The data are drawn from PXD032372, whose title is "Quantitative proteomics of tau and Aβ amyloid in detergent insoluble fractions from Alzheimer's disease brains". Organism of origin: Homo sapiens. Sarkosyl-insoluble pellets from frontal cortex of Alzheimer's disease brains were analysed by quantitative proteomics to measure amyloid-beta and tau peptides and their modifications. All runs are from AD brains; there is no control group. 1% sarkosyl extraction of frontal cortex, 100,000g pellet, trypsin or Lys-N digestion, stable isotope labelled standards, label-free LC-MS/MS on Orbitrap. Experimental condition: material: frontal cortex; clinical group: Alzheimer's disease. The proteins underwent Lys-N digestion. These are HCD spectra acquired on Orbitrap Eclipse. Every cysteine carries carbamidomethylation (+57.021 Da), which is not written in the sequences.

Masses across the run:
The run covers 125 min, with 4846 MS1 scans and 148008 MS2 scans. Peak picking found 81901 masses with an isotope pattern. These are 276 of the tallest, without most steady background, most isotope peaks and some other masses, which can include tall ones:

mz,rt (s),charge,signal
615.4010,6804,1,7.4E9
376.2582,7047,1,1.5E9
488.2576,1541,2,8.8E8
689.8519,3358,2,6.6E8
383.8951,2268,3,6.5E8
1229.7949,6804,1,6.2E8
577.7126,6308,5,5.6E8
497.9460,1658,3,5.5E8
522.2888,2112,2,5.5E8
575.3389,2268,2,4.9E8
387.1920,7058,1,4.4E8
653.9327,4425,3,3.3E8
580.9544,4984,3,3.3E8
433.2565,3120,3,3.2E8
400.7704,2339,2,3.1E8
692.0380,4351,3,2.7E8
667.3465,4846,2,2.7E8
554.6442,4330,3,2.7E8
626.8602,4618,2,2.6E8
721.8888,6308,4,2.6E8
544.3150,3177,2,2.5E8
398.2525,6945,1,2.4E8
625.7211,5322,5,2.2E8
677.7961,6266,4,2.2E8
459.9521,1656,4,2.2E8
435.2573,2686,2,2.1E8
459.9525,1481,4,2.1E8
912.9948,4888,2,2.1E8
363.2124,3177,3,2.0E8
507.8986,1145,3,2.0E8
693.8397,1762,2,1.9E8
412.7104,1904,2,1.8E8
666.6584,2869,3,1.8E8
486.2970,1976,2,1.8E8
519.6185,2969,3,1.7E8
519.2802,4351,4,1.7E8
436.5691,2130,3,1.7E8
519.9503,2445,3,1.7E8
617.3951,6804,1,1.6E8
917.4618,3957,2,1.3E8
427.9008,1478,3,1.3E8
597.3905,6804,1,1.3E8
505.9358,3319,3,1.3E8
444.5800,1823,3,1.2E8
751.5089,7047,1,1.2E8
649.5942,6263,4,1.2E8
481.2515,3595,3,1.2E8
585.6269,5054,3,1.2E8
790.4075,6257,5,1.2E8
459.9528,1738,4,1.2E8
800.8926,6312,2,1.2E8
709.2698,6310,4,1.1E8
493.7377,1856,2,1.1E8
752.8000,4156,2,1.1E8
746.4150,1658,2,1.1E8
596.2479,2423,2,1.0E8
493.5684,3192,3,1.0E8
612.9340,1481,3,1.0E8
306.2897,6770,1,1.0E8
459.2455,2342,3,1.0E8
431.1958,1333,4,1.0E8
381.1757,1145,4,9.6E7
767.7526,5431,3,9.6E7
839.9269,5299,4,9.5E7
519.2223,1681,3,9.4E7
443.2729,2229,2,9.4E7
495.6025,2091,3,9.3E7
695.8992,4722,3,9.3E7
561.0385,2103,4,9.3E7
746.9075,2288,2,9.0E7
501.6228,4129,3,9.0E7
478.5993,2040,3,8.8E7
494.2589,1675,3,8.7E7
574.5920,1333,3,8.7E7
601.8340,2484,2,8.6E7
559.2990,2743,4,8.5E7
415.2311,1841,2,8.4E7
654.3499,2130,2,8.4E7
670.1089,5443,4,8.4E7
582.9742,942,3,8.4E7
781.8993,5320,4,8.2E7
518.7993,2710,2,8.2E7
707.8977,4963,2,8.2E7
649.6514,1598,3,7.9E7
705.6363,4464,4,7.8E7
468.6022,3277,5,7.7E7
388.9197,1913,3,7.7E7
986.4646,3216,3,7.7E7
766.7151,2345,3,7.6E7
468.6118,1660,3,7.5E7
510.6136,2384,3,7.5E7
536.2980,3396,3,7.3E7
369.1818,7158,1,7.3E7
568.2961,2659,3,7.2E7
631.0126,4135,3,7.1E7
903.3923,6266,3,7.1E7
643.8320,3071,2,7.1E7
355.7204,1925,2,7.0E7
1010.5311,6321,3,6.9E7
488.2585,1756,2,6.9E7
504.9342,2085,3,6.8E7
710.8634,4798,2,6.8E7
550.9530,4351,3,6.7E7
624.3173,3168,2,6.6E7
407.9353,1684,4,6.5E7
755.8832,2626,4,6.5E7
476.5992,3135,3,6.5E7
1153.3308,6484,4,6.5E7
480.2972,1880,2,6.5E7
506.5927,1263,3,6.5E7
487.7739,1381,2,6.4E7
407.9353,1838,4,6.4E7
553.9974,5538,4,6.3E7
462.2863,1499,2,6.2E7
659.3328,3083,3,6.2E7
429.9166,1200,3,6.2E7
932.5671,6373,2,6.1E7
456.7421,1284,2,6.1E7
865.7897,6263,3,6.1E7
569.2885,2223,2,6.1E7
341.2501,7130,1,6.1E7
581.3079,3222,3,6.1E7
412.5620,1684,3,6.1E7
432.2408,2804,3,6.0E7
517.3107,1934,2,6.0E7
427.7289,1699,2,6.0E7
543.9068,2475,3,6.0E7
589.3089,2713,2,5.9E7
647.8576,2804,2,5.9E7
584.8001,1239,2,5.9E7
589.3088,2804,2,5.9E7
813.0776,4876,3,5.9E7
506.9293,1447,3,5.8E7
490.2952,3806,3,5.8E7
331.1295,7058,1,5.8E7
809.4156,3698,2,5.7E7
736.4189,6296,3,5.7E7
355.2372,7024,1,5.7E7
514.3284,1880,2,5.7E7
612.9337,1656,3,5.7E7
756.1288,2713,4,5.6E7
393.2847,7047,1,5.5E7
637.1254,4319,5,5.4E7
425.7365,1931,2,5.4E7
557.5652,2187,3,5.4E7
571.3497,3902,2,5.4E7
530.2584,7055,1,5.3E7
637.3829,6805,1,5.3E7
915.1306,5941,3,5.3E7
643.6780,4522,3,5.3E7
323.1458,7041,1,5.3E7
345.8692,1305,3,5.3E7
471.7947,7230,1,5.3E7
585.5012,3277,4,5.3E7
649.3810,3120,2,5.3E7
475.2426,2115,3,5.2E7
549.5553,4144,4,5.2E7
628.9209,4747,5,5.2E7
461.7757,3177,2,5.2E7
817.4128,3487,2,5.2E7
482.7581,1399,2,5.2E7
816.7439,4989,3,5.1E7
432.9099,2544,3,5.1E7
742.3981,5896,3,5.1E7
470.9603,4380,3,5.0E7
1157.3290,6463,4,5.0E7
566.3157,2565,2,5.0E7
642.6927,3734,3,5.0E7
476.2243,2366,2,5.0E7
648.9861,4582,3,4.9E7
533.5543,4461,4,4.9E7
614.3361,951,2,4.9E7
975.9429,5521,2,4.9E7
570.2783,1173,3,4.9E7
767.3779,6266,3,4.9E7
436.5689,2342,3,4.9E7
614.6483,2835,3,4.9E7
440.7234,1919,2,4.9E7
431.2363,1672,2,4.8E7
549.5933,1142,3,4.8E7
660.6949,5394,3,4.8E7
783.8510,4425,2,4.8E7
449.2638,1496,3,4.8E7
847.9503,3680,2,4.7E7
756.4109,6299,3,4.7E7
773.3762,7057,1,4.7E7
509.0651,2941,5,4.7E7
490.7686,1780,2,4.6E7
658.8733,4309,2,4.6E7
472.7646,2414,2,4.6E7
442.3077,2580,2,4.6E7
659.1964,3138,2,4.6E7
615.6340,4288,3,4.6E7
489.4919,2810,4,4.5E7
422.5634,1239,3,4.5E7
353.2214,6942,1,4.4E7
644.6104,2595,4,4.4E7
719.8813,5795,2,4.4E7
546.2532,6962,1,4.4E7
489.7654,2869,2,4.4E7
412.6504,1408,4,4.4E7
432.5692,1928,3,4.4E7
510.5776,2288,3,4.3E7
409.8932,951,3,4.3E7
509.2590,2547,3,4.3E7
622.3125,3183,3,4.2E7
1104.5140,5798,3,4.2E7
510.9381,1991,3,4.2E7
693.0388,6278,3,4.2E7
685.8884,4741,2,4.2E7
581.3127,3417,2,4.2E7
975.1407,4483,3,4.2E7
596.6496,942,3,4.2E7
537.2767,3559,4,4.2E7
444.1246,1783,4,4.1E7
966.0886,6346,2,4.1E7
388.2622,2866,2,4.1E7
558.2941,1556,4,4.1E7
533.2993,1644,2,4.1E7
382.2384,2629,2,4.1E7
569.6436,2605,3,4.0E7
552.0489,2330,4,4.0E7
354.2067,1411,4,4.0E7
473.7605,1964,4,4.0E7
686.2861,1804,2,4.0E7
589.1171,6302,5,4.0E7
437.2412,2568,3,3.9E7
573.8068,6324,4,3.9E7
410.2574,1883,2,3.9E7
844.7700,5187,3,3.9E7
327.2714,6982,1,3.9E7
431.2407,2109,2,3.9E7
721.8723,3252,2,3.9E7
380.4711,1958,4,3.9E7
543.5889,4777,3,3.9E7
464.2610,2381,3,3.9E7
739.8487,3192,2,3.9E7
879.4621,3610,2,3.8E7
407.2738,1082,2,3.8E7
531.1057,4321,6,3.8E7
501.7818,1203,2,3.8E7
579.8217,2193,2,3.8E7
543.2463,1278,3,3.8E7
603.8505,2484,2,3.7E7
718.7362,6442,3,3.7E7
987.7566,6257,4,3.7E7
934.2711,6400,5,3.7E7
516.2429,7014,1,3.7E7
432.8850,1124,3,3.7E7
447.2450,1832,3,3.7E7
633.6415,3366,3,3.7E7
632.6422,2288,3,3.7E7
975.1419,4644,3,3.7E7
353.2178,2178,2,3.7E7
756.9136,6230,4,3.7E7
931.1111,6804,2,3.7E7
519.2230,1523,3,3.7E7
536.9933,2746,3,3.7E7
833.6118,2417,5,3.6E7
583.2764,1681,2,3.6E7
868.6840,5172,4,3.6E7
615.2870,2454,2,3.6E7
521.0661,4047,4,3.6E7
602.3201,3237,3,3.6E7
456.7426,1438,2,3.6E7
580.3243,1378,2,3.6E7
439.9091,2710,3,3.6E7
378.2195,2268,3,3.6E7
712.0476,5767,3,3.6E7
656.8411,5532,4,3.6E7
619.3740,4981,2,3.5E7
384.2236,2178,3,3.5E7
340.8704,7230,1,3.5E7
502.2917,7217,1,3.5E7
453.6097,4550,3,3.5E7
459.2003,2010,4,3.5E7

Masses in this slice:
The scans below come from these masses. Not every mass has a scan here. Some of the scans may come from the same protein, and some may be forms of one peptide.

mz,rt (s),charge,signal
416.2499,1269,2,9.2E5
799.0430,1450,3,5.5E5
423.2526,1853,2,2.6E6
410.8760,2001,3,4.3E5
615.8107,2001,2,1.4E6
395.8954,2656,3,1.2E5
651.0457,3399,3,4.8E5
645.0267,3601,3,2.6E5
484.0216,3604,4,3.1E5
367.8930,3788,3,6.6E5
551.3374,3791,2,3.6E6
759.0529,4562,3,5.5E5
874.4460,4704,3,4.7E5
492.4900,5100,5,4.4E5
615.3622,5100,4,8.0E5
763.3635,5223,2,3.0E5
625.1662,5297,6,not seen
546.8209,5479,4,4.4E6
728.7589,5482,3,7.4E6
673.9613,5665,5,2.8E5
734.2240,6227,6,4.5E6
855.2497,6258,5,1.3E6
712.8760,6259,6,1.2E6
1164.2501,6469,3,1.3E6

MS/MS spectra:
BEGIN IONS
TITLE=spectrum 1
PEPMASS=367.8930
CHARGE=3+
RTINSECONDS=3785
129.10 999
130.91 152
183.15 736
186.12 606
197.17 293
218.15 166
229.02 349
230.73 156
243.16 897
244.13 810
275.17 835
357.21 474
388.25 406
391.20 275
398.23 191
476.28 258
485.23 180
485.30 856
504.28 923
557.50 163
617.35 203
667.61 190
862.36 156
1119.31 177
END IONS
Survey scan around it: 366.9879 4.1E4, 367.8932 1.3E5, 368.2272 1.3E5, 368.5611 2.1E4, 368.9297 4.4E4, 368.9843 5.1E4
Best candidate: KDFLIPIGKA
Confidence: 99%
Also possible: none in contention
Protein: Pyruvate dehydrogenase E1 component subunit beta, mitochondrial (PDHB, P11177)
Assigned peaks: 186.12 = internal GK, 218.15 = y2, 243.16 = y5(2+), 244.13 = b2, 275.17 = y3, 388.25 = y4, 391.20 = b3, 476.28 = a4, 485.30 = y5, 504.28 = b4

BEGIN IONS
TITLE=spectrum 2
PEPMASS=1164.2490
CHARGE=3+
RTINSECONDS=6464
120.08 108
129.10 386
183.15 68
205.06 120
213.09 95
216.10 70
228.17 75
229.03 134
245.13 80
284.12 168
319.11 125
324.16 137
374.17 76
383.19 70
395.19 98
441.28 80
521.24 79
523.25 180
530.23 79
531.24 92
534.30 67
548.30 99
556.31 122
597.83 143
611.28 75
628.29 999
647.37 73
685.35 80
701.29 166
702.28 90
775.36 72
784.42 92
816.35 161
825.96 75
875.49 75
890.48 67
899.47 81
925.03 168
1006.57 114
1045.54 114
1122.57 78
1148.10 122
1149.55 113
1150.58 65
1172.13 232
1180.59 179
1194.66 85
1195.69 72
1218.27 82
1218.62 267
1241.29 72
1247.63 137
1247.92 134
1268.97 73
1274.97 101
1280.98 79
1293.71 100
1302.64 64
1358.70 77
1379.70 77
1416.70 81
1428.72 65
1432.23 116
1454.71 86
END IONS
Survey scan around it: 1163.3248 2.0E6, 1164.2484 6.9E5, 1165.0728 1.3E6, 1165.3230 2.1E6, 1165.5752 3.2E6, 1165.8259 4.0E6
Best candidate: KSAIRDNNPVVVLEN(deam)ELMYGVPFEFPPEAQS
Confidence: 75%
Also possible: KSAIRDNNPVVVLENELMYGVPFEFPPEAQS with an M+1 precursor 5%; none of these 20%
The extra dalton could be deamidation or an isotope peak.
Protein: Pyruvate dehydrogenase E1 component subunit beta, mitochondrial (PDHB, P11177)
Assigned peaks (first sequence): 120.08 = imm. F, 216.10 = y2-H2O, 324.16 = internal PPE, 374.17 = internal PFE, 395.19 = internal PPEA, 521.24 = internal PFEF, 523.25 = internal PPEAQ, 531.24 = y5, 548.30 = b10(2+), 597.83 = b11(2+), 611.28 = y6-NH3, 628.29 = y6, 647.37 = b12(2+), 775.36 = y7, 825.96 = b15(2+), 890.48 = b16(2+), 899.47 = b8, 1122.57 = b20(2+), 1194.66 = b11, 1293.71 = b12, 1358.70 = b24(2+), 1432.23 = b25(2+)

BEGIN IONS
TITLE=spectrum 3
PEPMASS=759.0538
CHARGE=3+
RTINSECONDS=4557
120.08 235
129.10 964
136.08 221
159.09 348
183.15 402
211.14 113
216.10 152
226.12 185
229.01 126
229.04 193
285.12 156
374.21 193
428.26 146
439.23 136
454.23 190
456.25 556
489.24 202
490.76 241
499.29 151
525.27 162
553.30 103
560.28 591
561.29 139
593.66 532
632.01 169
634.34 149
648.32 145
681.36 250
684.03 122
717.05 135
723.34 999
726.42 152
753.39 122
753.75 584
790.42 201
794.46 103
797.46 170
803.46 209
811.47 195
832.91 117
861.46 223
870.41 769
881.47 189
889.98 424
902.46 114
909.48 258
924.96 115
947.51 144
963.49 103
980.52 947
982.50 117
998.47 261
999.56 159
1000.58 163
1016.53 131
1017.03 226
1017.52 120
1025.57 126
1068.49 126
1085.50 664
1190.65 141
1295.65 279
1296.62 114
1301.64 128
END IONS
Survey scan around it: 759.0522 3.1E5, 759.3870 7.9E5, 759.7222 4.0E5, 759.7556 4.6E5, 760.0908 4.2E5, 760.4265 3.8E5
Best candidate: KGGNVPQLDAPISQFYADRAQ
Confidence: 99%
Also possible: none in contention
Protein: Calcium-dependent secretion activator 1 (CADPS, Q9ULU8)
Assigned peaks: 120.08 = imm. F, 136.08 = imm. Y, 183.15 = internal PI-CO, 211.14 = internal PI, 216.10 = internal SQ, 226.12 = b3-NH3, 374.21 = y3, 428.26 = a5, 439.23 = b5-NH3, 454.23 = internal PQLD, 456.25 = b5, 489.24 = y4, 490.76 = b10(2+), 525.27 = internal PQLDA, 553.30 = b6, 560.28 = y5, 648.32 = y11(2+), 681.36 = b7, 723.34 = y6, 753.39 = precursor-NH3(3+), 794.46 = b8, 870.41 = y7, 909.48 = b9, 963.49 = b10-NH3, 980.52 = b10, 998.47 = y8, 1085.50 = y9, 1190.65 = b12, 1295.65 = y11

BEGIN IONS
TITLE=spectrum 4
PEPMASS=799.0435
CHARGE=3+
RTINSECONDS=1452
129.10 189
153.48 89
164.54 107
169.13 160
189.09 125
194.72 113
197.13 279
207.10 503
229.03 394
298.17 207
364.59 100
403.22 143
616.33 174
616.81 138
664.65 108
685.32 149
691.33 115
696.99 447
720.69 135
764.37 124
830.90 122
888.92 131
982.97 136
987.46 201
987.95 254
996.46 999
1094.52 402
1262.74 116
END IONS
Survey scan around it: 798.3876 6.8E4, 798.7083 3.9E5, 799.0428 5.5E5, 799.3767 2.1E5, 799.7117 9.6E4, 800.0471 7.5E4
Best candidate: KGSTIETEQKEDKGEDSEPVTS with an M+1 precursor
Confidence: 60%
Also possible: none of these 40%
Protein: Protein enabled homolog (ENAH, Q8N8S7), if the peptide is right
Assigned peaks: 169.13 = internal PV-CO, 189.09 = y2-H2O, 197.13 = internal PV, 207.10 = y2, 298.17 = internal PVT, 403.22 = y4, 616.33 = b6, 830.90 = b15(2+), 987.46 = b18-H2O(2+), 987.95 = b18-NH3(2+), 996.46 = b18(2+), 1094.52 = b20(2+)

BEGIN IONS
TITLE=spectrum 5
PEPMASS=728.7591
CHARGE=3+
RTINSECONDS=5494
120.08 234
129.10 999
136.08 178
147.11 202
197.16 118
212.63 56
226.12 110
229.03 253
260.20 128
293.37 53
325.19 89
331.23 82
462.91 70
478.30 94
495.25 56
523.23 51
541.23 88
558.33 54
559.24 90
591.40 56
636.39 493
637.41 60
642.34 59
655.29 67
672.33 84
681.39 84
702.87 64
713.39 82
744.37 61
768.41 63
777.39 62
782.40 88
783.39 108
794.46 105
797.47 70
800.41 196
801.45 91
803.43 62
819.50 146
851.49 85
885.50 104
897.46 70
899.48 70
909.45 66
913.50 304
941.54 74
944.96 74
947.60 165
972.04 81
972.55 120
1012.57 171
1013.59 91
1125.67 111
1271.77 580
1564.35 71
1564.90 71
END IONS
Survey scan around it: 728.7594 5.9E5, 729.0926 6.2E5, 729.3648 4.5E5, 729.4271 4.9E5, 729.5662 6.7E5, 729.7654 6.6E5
Best candidate: KILEDNSIPQVKDIIFAIK
Confidence: 99%
Also possible: none in contention
Protein: Pyruvate dehydrogenase E1 component subunit beta, mitochondrial (PDHB, P11177)
Assigned peaks: 120.08 = imm. F, 129.10 = y1-H2O, 147.11 = y1, 226.12 = internal PQ, 260.20 = y2, 325.19 = internal PQV, 331.23 = y3, 478.30 = y4, 591.40 = y5, 636.39 = y11(2+), 713.39 = b6, 782.40 = b7-H2O, 783.39 = b7-NH3, 800.41 = b7, 819.50 = y7, 885.50 = a8, 913.50 = b8, 947.60 = y8, 972.04 = y17(2+), 1271.77 = y11

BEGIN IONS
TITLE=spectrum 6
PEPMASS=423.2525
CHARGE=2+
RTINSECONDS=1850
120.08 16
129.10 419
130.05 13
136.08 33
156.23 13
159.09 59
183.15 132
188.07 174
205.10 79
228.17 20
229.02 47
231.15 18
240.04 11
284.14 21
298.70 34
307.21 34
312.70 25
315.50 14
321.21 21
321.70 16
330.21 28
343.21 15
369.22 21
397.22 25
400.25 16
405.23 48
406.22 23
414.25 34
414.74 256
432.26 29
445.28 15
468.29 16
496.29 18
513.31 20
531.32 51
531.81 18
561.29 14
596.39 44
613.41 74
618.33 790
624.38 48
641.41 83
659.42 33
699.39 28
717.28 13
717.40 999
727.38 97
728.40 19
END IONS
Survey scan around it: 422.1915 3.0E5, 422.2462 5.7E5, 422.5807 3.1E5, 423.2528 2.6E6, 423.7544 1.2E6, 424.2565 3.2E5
Best candidate: KVSRGLW
Confidence: 65%
Also possible: none of these 35%
Protein: Pyruvate dehydrogenase E1 component subunit beta, mitochondrial (PDHB, P11177), if the peptide is right
Assigned peaks: 159.09 = imm. W, 205.10 = y1, 228.17 = b2, 312.70 = b6-NH3(2+), 321.21 = b6(2+), 343.21 = internal VSR, 414.25 = precursor-H2O(2+), 414.74 = precursor-NH3(2+), 613.41 = a6, 618.33 = y5, 624.38 = b6-NH3, 641.41 = b6, 699.39 = y6-H2O, 717.40 = y6

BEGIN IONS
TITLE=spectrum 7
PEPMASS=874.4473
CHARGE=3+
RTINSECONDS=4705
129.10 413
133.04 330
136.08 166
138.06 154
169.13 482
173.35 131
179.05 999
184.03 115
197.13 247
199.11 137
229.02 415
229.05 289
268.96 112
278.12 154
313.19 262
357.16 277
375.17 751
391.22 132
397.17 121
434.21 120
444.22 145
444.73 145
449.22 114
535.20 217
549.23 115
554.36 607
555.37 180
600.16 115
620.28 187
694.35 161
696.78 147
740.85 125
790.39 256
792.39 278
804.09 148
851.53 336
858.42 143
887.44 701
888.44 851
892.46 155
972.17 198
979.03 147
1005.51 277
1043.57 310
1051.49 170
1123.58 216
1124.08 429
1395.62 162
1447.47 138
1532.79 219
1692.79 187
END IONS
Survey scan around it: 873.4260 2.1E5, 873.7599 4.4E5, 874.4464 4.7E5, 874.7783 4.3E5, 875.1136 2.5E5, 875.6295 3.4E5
Best candidate: KIQALPTVPVTEEHVGSGLECPVC with an M+1 precursor
Confidence: 90%
Also possible: none in contention
Protein: E3 ubiquitin-protein ligase RNF126 (RNF126, Q9BV68)
Assigned peaks: 133.04 = imm. C(cam), 179.05 = y1, 278.12 = y2, 313.19 = internal IQA, 357.16 = y3-H2O, 375.17 = y3, 535.20 = y4, 554.36 = b5, 851.53 = b8, 979.03 = b19(2+), 1043.57 = b20(2+), 1123.58 = b21(2+), 1124.08 = b21(2+) isotope

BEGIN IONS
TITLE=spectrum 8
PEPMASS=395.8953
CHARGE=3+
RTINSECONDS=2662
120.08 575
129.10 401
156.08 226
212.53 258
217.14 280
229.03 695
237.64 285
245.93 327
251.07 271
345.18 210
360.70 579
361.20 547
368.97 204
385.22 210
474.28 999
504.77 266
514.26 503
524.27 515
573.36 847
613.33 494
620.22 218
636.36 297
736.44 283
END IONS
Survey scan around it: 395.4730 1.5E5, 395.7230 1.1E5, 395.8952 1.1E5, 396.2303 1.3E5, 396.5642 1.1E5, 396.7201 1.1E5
Best candidate: KQQEVVLWR
Confidence: 99%
Also possible: none in contention
Protein: Vacuolar protein sorting-associated protein 26B (VPS26B, Q4G0F5)
Assigned peaks: 120.08 = b2-H2O(2+), 237.64 = y3(2+), 361.20 = y2, 385.22 = b3, 474.28 = y3, 514.26 = b4, 573.36 = y4, 613.33 = b5

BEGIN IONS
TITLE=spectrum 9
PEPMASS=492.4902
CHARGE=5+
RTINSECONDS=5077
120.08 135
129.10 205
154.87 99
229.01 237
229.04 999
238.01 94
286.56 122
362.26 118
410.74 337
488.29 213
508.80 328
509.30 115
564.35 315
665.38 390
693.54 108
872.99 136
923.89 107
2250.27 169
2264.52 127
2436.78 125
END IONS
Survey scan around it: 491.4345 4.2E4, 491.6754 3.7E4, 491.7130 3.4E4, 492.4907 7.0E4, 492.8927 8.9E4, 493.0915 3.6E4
Best candidate: KRHPSTLPVISDARSVLLEAIR
Confidence: 90%
Also possible: none in contention
Protein: Actin-binding protein WASF1 (WASF1, Q92558)
Assigned peaks: 410.74 = b7(2+), 488.29 = y4, 508.80 = b9(2+), 564.35 = y10(2+), 665.38 = y12(2+), 872.99 = b16(2+)

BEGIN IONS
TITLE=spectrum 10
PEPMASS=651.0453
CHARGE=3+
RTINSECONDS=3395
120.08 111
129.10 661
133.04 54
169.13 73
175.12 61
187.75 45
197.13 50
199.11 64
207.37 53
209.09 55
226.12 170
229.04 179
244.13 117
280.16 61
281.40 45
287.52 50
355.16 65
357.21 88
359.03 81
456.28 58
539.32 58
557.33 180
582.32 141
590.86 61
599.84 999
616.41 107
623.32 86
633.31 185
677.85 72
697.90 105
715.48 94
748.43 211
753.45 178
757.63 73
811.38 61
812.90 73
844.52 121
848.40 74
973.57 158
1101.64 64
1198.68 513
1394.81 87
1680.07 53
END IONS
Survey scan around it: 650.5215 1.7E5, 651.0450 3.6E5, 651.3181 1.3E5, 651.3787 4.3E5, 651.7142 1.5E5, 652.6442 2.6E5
Best candidate: KDIVTPVPQEEVKTVIR
Confidence: 99%
Also possible: none in contention
Protein: Calcium-dependent secretion activator 1 (CADPS, Q9ULU8)
Assigned peaks: 169.13 = internal PV-CO, 175.12 = y1, 197.13 = internal PV, 199.11 = internal TP, 226.12 = b2-H2O, 244.13 = b2, 355.16 = internal PQE, 357.21 = b3, 456.28 = b4, 539.32 = b5-H2O, 557.33 = b5, 599.84 = y10(2+), 616.41 = y5, 697.90 = y12(2+), 715.48 = y6, 748.43 = y13(2+), 753.45 = b7, 844.52 = y7, 973.57 = y8, 1198.68 = y10, 1394.81 = y12

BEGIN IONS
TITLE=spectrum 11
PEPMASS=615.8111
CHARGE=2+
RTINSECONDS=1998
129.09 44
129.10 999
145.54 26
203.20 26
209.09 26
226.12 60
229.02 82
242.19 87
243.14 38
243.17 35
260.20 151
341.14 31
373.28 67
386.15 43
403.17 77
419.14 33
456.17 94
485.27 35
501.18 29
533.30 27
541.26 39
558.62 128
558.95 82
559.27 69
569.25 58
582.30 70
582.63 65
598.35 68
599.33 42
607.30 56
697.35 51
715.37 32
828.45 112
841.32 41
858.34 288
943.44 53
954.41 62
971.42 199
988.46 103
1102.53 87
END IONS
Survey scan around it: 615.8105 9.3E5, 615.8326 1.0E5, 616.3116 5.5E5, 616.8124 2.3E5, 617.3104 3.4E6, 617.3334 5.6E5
Best candidate: KNCPDQDLKI
Confidence: 99%
Also possible: none in contention
Protein: Calcium-dependent secretion activator 1 (CADPS, Q9ULU8)
Assigned peaks: 226.12 = b2-NH3, 242.19 = y2-H2O, 243.14 = b2, 243.17 = y2-NH3, 260.20 = y2, 373.28 = y3, 386.15 = b3-NH3, 403.17 = b3, 456.17 = internal PDQD, 501.18 = internal CPDQ, 541.26 = b9-H2O(2+), 569.25 = internal PDQDL, 598.35 = y5-H2O, 599.33 = y5-NH3, 607.30 = precursor-NH3(2+), 697.35 = internal PDQDLK, 828.45 = y7, 841.32 = b7-NH3, 858.34 = b7, 954.41 = b8-NH3, 971.42 = b8, 988.46 = y8, 1102.53 = y9

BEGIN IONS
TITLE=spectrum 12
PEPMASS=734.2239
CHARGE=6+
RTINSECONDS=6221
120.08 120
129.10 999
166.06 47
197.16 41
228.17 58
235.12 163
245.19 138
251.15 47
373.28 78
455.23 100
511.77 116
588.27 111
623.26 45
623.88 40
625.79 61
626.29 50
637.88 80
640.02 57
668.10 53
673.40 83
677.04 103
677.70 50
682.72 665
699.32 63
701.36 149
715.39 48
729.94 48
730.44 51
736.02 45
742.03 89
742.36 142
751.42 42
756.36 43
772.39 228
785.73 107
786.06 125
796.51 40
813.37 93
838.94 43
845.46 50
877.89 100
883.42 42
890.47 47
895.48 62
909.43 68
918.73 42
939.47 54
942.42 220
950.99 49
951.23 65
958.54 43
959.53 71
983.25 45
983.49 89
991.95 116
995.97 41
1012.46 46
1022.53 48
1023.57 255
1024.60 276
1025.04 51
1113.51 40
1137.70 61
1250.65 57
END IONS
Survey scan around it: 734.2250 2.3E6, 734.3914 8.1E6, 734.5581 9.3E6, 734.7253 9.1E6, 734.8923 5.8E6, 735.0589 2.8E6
Best candidate: KKLNQALLDLHALGSARTDPHLCDFLETHFLDEEVKLI
Confidence: 90%
Also possible: none in contention
Protein: Ferritin light chain (FTL, P02792)
Assigned peaks: 120.08 = imm. F, 129.10 = b2(2+), 228.17 = internal VK, 235.12 = internal PH, 245.19 = y2, 251.15 = internal LH, 373.28 = y3, 623.26 = internal PHLCD, 637.88 = b11(2+), 673.40 = b12(2+), 682.72 = b19(3+), 729.94 = b13(2+), 730.44 = y6, 785.73 = y19(3+), 796.51 = b7, 845.46 = y7, 958.54 = y8, 995.97 = y16-NH3(2+), 1023.57 = b19(2+), 1024.60 = b9, 1137.70 = b10

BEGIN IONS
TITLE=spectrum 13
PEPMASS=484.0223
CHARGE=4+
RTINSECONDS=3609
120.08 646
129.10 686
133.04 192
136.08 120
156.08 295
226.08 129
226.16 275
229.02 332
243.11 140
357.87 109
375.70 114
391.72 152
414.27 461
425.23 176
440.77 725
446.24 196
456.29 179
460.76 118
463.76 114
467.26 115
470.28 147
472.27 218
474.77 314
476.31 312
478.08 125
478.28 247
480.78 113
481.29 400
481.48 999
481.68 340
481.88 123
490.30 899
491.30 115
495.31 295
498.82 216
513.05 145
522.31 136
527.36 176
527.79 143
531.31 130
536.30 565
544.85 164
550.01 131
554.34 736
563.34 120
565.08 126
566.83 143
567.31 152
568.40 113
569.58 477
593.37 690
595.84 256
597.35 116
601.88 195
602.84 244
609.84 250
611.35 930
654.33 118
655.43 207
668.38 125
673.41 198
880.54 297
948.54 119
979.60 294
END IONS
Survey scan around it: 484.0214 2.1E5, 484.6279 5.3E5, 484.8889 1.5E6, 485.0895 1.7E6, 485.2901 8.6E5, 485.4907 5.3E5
Best candidate: KIQDHQVVINCAIPKGL
Confidence: 90%
Also possible: none in contention
Protein: Protein enabled homolog (ENAH, Q8N8S7)
Assigned peaks: 133.04 = imm. C(cam), 375.70 = b6(2+), 414.27 = y4, 425.23 = b7(2+), 467.26 = b4-H2O, 474.77 = b8(2+), 522.31 = b9-H2O(2+), 527.36 = y5, 531.31 = b9(2+), 948.54 = b8

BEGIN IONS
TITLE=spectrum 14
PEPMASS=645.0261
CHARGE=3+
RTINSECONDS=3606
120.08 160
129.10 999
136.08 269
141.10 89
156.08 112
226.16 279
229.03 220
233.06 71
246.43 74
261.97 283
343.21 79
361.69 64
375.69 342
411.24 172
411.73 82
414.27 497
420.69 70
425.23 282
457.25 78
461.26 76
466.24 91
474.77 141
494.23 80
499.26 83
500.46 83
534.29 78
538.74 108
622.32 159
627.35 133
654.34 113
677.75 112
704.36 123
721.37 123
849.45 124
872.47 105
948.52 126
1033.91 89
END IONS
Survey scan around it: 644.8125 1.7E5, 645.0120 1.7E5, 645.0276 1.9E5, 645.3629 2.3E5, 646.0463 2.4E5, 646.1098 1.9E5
Same neutral mass as scan 13, in a different charge state and at about the same time. Shared peaks include that scan's b6(2+), b7(2+), b8, b8(2+) and y4.
Best candidate: KIQDHQVVINCAIPKGL
Confidence: 90%
Also possible: none in contention
Protein: Protein enabled homolog (ENAH, Q8N8S7)
Assigned peaks: 375.69 = b6(2+), 414.27 = y4, 425.23 = b7(2+), 474.77 = b8(2+), 494.23 = internal IQDH, 622.32 = b5, 849.45 = b7, 872.47 = y8, 948.52 = b8

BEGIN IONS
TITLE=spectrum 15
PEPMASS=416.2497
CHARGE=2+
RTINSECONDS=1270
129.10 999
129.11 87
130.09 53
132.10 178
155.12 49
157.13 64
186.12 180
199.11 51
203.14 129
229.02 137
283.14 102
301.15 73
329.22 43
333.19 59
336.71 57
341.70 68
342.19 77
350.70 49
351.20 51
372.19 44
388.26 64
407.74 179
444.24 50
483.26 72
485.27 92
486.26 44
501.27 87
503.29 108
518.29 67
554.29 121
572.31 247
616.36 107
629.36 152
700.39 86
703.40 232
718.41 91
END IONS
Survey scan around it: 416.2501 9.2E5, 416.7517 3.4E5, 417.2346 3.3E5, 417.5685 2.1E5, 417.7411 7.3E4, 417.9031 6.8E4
Best candidate: KSLDGKAI
Confidence: 99%
Also possible: none in contention
Protein: RNA-binding motif protein, X chromosome (RBMX, P38159) (or a close relative)
Assigned peaks: 132.10 = y1, 186.12 = internal GK, 199.11 = b2-NH3, 203.14 = y2, 301.15 = internal DGK, 329.22 = b3, 341.70 = b7-H2O(2+), 342.19 = b7-NH3(2+), 350.70 = b7(2+), 372.19 = internal DGKA, 388.26 = y4, 407.74 = precursor-NH3(2+), 444.24 = b4, 483.26 = b5-H2O, 485.27 = y5-H2O, 486.26 = y5-NH3, 501.27 = b5, 503.29 = y5, 616.36 = y6, 629.36 = b6, 700.39 = b7, 703.40 = y7

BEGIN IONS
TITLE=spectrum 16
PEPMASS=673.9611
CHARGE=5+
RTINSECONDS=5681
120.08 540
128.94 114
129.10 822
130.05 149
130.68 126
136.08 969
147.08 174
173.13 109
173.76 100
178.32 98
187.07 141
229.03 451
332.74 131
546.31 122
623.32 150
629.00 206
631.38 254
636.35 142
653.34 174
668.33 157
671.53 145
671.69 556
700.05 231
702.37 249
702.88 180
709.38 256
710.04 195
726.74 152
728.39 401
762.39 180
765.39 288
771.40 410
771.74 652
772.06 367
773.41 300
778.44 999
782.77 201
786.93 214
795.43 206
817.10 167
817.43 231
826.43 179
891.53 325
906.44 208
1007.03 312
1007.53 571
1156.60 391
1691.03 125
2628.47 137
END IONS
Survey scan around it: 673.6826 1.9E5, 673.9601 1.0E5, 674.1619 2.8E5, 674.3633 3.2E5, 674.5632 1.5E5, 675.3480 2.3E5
Best candidate: KKMGDHLTNLHRLGGPEAGLGEYLFERLTL
Confidence: 90%
Also possible: none in contention
Protein: Ferritin light chain (FTL, P02792)
Assigned peaks: 120.08 = imm. F, 129.10 = b2(2+), 136.08 = imm. Y, 187.07 = internal GE, 629.00 = b17(3+), 631.38 = y5, 671.69 = b19(3+), 709.38 = b20(3+), 728.39 = b21(3+), 771.40 = b22(3+), 778.44 = y6, 891.53 = y7, 1007.03 = b19(2+), 1007.53 = b27(3+), 1156.60 = b22(2+)

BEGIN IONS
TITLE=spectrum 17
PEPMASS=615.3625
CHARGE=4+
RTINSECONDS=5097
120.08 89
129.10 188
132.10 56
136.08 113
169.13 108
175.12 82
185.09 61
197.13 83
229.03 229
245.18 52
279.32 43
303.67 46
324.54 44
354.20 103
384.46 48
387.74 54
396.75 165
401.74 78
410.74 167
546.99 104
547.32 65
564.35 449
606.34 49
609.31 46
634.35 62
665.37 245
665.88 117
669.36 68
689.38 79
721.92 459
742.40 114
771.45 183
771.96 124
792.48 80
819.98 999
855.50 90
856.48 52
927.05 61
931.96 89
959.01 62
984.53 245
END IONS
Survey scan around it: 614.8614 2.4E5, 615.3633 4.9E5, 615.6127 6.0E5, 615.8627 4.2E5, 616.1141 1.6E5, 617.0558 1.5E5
The same neutral mass as scan 9, in a different charge state and at about the same time. Shared peaks include scan 9's b7(2+), y10(2+) and y12(2+).
Best candidate: KRHPSTLPVISDARSVLLEAIR
Confidence: 90%
Also possible: none in contention
Protein: Actin-binding protein WASF1 (WASF1, Q92558)
Assigned peaks: 169.13 = internal PV-CO, 175.12 = y1, 185.09 = internal PS, 197.13 = internal PV, 303.67 = b5(2+), 354.20 = b6(2+), 401.74 = b7-H2O(2+), 410.74 = b7(2+), 546.99 = y15(3+), 564.35 = y10(2+), 606.34 = b5, 665.37 = y12(2+), 689.38 = b6-H2O, 721.92 = y13(2+), 771.45 = y14(2+), 819.98 = y15(2+), 927.05 = y17(2+)

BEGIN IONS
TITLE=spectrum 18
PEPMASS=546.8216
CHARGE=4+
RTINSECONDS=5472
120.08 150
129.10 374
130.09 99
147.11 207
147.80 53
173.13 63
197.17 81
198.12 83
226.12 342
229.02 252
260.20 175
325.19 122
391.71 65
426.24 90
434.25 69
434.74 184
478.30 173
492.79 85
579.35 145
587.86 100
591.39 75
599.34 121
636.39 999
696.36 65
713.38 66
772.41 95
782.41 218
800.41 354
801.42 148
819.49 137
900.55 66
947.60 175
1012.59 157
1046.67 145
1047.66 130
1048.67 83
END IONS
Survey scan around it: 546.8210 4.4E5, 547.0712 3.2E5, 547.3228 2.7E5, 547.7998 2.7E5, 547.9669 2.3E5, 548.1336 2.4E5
The same neutral mass as scan 5, in a different charge state and at about the same time. Recurring here: that scan's b7, y1, y2, y4, y5, y7, y8 and y11(2+).
Best candidate: KILEDNSIPQVKDIIFAIK
Confidence: 99%
Also possible: none in contention
Protein: Pyruvate dehydrogenase E1 component subunit beta, mitochondrial (PDHB, P11177)
Assigned peaks: 120.08 = imm. F, 129.10 = y1-H2O, 130.09 = y1-NH3, 147.11 = y1, 198.12 = internal PQ-CO, 226.12 = internal PQ, 260.20 = y2, 325.19 = internal PQV, 391.71 = b7-H2O(2+), 426.24 = internal SIPQ, 478.30 = y4, 579.35 = y10-NH3(2+), 587.86 = y10(2+), 591.39 = y5, 599.34 = b5, 636.39 = y11(2+), 696.36 = b6-NH3, 713.38 = b6, 782.41 = b7-H2O, 800.41 = b7, 819.49 = y7, 947.60 = y8, 1046.67 = y9

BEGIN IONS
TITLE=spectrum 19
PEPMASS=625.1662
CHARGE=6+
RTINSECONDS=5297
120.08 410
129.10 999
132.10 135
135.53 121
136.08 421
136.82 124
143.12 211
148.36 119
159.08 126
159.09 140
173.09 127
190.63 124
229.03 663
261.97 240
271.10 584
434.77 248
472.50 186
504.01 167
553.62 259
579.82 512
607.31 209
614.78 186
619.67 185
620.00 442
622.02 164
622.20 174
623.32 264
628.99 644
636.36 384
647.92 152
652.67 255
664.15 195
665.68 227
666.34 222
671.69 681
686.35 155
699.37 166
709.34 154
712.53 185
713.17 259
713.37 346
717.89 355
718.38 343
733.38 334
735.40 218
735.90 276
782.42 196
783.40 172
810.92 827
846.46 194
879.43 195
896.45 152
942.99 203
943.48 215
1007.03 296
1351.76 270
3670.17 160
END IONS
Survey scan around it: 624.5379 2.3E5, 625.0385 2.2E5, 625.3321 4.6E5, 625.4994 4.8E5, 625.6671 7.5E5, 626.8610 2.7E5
Relative to scan 16, this peptide measures about 380.18 Da heavier. The peaks in common include scan 16's b2(2+), b17(3+), b19(2+) and b19(3+).
Best candidate: KKMGDHLTNLHRLGGPEAGLGEYLFERLTLKHD
Confidence: 90%
Also possible: none in contention
Protein: Ferritin light chain (FTL, P02792)
Assigned peaks: 120.08 = imm. F, 129.10 = b2(2+), 136.08 = imm. Y, 271.10 = y2, 553.62 = b15(3+), 579.82 = y9(2+), 628.99 = b17(3+), 636.36 = y10(2+), 652.67 = b18(3+), 671.69 = b19(3+), 717.89 = y11(2+), 782.42 = y12(2+), 810.92 = y13(2+), 942.99 = b17(2+), 1007.03 = b19(2+)

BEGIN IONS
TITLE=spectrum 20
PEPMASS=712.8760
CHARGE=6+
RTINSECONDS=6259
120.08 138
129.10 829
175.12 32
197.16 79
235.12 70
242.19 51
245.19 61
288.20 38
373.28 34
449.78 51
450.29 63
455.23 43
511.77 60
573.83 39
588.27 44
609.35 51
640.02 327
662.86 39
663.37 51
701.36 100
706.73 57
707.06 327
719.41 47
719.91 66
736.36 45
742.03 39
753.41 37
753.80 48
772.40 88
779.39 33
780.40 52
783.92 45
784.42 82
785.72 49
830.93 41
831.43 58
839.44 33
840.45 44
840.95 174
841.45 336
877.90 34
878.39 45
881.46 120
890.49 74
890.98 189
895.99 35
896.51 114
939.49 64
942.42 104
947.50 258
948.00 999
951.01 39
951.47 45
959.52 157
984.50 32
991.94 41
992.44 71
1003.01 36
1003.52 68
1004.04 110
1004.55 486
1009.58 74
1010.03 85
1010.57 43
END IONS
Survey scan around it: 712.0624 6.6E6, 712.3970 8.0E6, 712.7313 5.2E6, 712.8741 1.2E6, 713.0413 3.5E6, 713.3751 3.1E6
Compared with scan 12, the neutral mass is about 128.09 Da lighter. The peaks in common include scan 12's y2, y3 and y19(3+). Moved by the same mass, divided by the ion's charge: that scan's b9 to 896.51 (b8 here), b11(2+) to 573.83 (b10(2+) here), b12(2+) to 609.35 (b11(2+) here), b19(2+) to 959.52 (b18(2+) here), b19(3+) to 640.02 (b18(3+) here).
Best candidate: KLNQALLDLHALGSARTDPHLCDFLETHFLDEEVKLI
Confidence: 60%
Also possible: none of these 40%
Protein: Ferritin light chain (FTL, P02792), if the peptide is right
Assigned peaks: 120.08 = imm. F, 242.19 = b2, 245.19 = y2, 373.28 = y3, 573.83 = b10(2+), 609.35 = b11(2+), 640.02 = b18(3+), 663.37 = y11-H2O(2+), 784.42 = y13-H2O(2+), 785.72 = y19(3+), 896.51 = b8, 951.01 = b18-NH3(2+), 959.52 = b18(2+), 1009.58 = b9

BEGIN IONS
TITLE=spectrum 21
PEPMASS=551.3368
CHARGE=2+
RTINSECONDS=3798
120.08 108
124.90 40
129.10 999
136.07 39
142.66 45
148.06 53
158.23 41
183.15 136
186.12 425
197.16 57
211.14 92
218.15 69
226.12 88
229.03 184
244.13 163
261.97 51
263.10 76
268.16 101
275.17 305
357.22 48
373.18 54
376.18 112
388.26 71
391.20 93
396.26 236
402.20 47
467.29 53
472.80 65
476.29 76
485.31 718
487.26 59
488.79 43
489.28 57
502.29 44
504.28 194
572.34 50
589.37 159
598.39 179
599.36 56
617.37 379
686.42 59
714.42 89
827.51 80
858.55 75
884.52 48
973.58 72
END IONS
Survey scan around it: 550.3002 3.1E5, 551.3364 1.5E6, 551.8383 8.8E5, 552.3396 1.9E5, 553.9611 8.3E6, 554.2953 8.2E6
Same neutral mass as scan 1, in a different charge state and at about the same time. Shared peaks include that scan's b2, b3, b4, y2, y3, y4 and y5.
Best candidate: KDFLIPIGKA
Confidence: 99%
Also possible: none in contention
Protein: Pyruvate dehydrogenase E1 component subunit beta, mitochondrial (PDHB, P11177)
Assigned peaks: 120.08 = imm. F, 183.15 = internal IP-CO, 186.12 = internal GK, 211.14 = internal IP, 218.15 = y2, 226.12 = b2-H2O, 244.13 = b2, 263.10 = internal DF, 268.16 = internal PIG, 275.17 = y3, 373.18 = b3-H2O, 376.18 = internal DFL, 388.26 = y4, 391.20 = b3, 396.26 = internal PIGK, 476.29 = a4, 485.31 = y5, 487.26 = b4-NH3, 504.28 = b4, 589.37 = a5, 598.39 = y6, 599.36 = b5-H2O, 617.37 = b5, 686.42 = a6, 714.42 = b6, 827.51 = b7, 858.55 = y8, 884.52 = b8, 973.58 = y9

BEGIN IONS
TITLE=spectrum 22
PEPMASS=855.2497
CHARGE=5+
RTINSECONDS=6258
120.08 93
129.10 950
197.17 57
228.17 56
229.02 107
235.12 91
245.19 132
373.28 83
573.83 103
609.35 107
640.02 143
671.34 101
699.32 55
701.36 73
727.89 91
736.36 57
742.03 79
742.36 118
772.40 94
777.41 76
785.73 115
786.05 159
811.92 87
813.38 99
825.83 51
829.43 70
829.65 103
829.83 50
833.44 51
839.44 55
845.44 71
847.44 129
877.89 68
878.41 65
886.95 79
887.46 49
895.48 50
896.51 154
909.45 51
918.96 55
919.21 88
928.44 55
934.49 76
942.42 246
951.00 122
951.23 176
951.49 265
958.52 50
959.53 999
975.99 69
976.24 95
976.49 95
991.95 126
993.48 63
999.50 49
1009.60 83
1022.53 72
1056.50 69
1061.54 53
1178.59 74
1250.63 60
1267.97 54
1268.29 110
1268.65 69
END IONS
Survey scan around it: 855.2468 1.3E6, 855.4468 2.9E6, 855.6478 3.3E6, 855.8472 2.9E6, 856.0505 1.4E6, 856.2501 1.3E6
Against scan 12, this peptide measures about 128.09 Da lighter. Shared peaks include that scan's y2, y3 and y19(3+). Shifted by that mass, divided by the ion's charge: that scan's b9 to 896.51 (b8 here), b10 to 1009.60 (b9 here), b11(2+) to 573.83 (b10(2+) here), b12(2+) to 609.35 (b11(2+) here), b19(2+) to 959.53 (b18(2+) here).
Best candidate: KLNQALLDLHALGSARTDPHLCDFLETHFLDEEVKLI
Confidence: 90%
Also possible: none in contention
Protein: Ferritin light chain (FTL, P02792)
Assigned peaks: 120.08 = imm. F, 245.19 = y2, 373.28 = y3, 573.83 = b10(2+), 609.35 = b11(2+), 640.02 = b18(3+), 727.89 = y12-H2O(2+), 785.73 = y19(3+), 847.44 = b23(3+), 896.51 = b8, 959.53 = b18(2+), 1009.60 = b9

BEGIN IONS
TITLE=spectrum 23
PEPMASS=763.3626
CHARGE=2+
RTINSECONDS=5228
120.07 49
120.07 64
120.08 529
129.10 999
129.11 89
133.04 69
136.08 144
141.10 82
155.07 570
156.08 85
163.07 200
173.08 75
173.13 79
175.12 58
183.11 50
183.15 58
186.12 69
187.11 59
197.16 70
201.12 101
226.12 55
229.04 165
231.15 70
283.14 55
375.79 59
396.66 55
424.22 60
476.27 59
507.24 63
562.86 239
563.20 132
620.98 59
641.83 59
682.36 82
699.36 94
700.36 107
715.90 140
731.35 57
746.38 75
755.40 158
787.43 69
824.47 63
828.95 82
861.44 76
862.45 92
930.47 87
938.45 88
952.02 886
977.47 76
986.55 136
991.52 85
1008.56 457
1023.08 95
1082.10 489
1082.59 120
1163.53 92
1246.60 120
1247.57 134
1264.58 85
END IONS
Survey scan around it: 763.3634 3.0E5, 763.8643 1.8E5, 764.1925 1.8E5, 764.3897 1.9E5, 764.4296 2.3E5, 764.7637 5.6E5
Best candidate: KYFLFYDGETVSG
Confidence: 90%
Also possible: none in contention
Protein: Vacuolar protein sorting-associated protein 26B (VPS26B, Q4G0F5)
Assigned peaks: 120.08 = imm. F, 136.08 = imm. Y, 163.07 = y2, 682.36 = b5-NH3, 862.45 = b6, 977.47 = b7, 1163.53 = b9, 1264.58 = b10

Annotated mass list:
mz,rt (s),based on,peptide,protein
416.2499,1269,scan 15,KSLDGKAI,RBMX (or a close relative)
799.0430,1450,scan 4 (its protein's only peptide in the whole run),KGSTIETEQKEDKGEDSEPVTS with an M+1 precursor (uncertain),"ENAH, if the peptide is right (rests on one peptide)"
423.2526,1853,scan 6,KVSRGLW (uncertain),"PDHB, if the peptide is right"
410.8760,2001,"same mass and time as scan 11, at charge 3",KNCPDQDLKI,CADPS
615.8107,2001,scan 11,KNCPDQDLKI,CADPS
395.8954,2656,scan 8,KQQEVVLWR,VPS26B
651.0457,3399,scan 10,KDIVTPVPQEEVKTVIR,CADPS
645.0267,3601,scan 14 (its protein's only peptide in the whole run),KIQDHQVVINCAIPKGL,ENAH (rests on one peptide)
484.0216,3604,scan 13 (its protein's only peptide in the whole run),KIQDHQVVINCAIPKGL,ENAH (rests on one peptide)
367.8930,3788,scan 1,KDFLIPIGKA,PDHB
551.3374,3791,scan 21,KDFLIPIGKA,PDHB
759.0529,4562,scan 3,KGGNVPQLDAPISQFYADRAQ,CADPS
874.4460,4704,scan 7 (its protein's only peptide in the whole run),KIQALPTVPVTEEHVGSGLECPVC with an M+1 precursor,RNF126 (rests on one peptide)
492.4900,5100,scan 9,KRHPSTLPVISDARSVLLEAIR,WASF1
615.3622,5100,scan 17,KRHPSTLPVISDARSVLLEAIR,WASF1
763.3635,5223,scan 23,KYFLFYDGETVSG,VPS26B
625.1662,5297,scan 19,KKMGDHLTNLHRLGGPEAGLGEYLFERLTLKHD,FTL
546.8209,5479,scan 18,KILEDNSIPQVKDIIFAIK,PDHB
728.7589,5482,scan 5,KILEDNSIPQVKDIIFAIK,PDHB
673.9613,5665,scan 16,KKMGDHLTNLHRLGGPEAGLGEYLFERLTL,FTL
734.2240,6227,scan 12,KKLNQALLDLHALGSARTDPHLCDFLETHFLDEEVKLI,FTL
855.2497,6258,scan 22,KLNQALLDLHALGSARTDPHLCDFLETHFLDEEVKLI,FTL
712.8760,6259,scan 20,KLNQALLDLHALGSARTDPHLCDFLETHFLDEEVKLI (uncertain),"FTL, if the peptide is right"
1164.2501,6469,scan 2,KSAIRDNNPVVVLEN(deam)ELMYGVPFEFPPEAQS (uncertain),PDHB

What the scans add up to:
- Scans 1, 2, 5, 18 and 21: 3 peptides of Pyruvate dehydrogenase E1 component subunit beta, mitochondrial (PDHB, P11177). These scans cover residues 188-228 and 336-354 of its 359 residues. Scan 6 may belong here too.
- Scans 3, 10 and 11: 3 peptides of Calcium-dependent secretion activator 1 (CADPS, Q9ULU8). These scans cover residues 501-510, 641-661 and 823-839 of its 1353 residues.
- Scans 8 and 23: 2 peptides of Vacuolar protein sorting-associated protein 26B (VPS26B, Q4G0F5). These scans cover residues 36-48 and 286-294 of its 336 residues.
- Scans 12, 16, 19 and 22: 4 peptides of Ferritin light chain (FTL, P02792). These scans cover residues 105-175 of its 175 residues. Scan 20 may belong here too.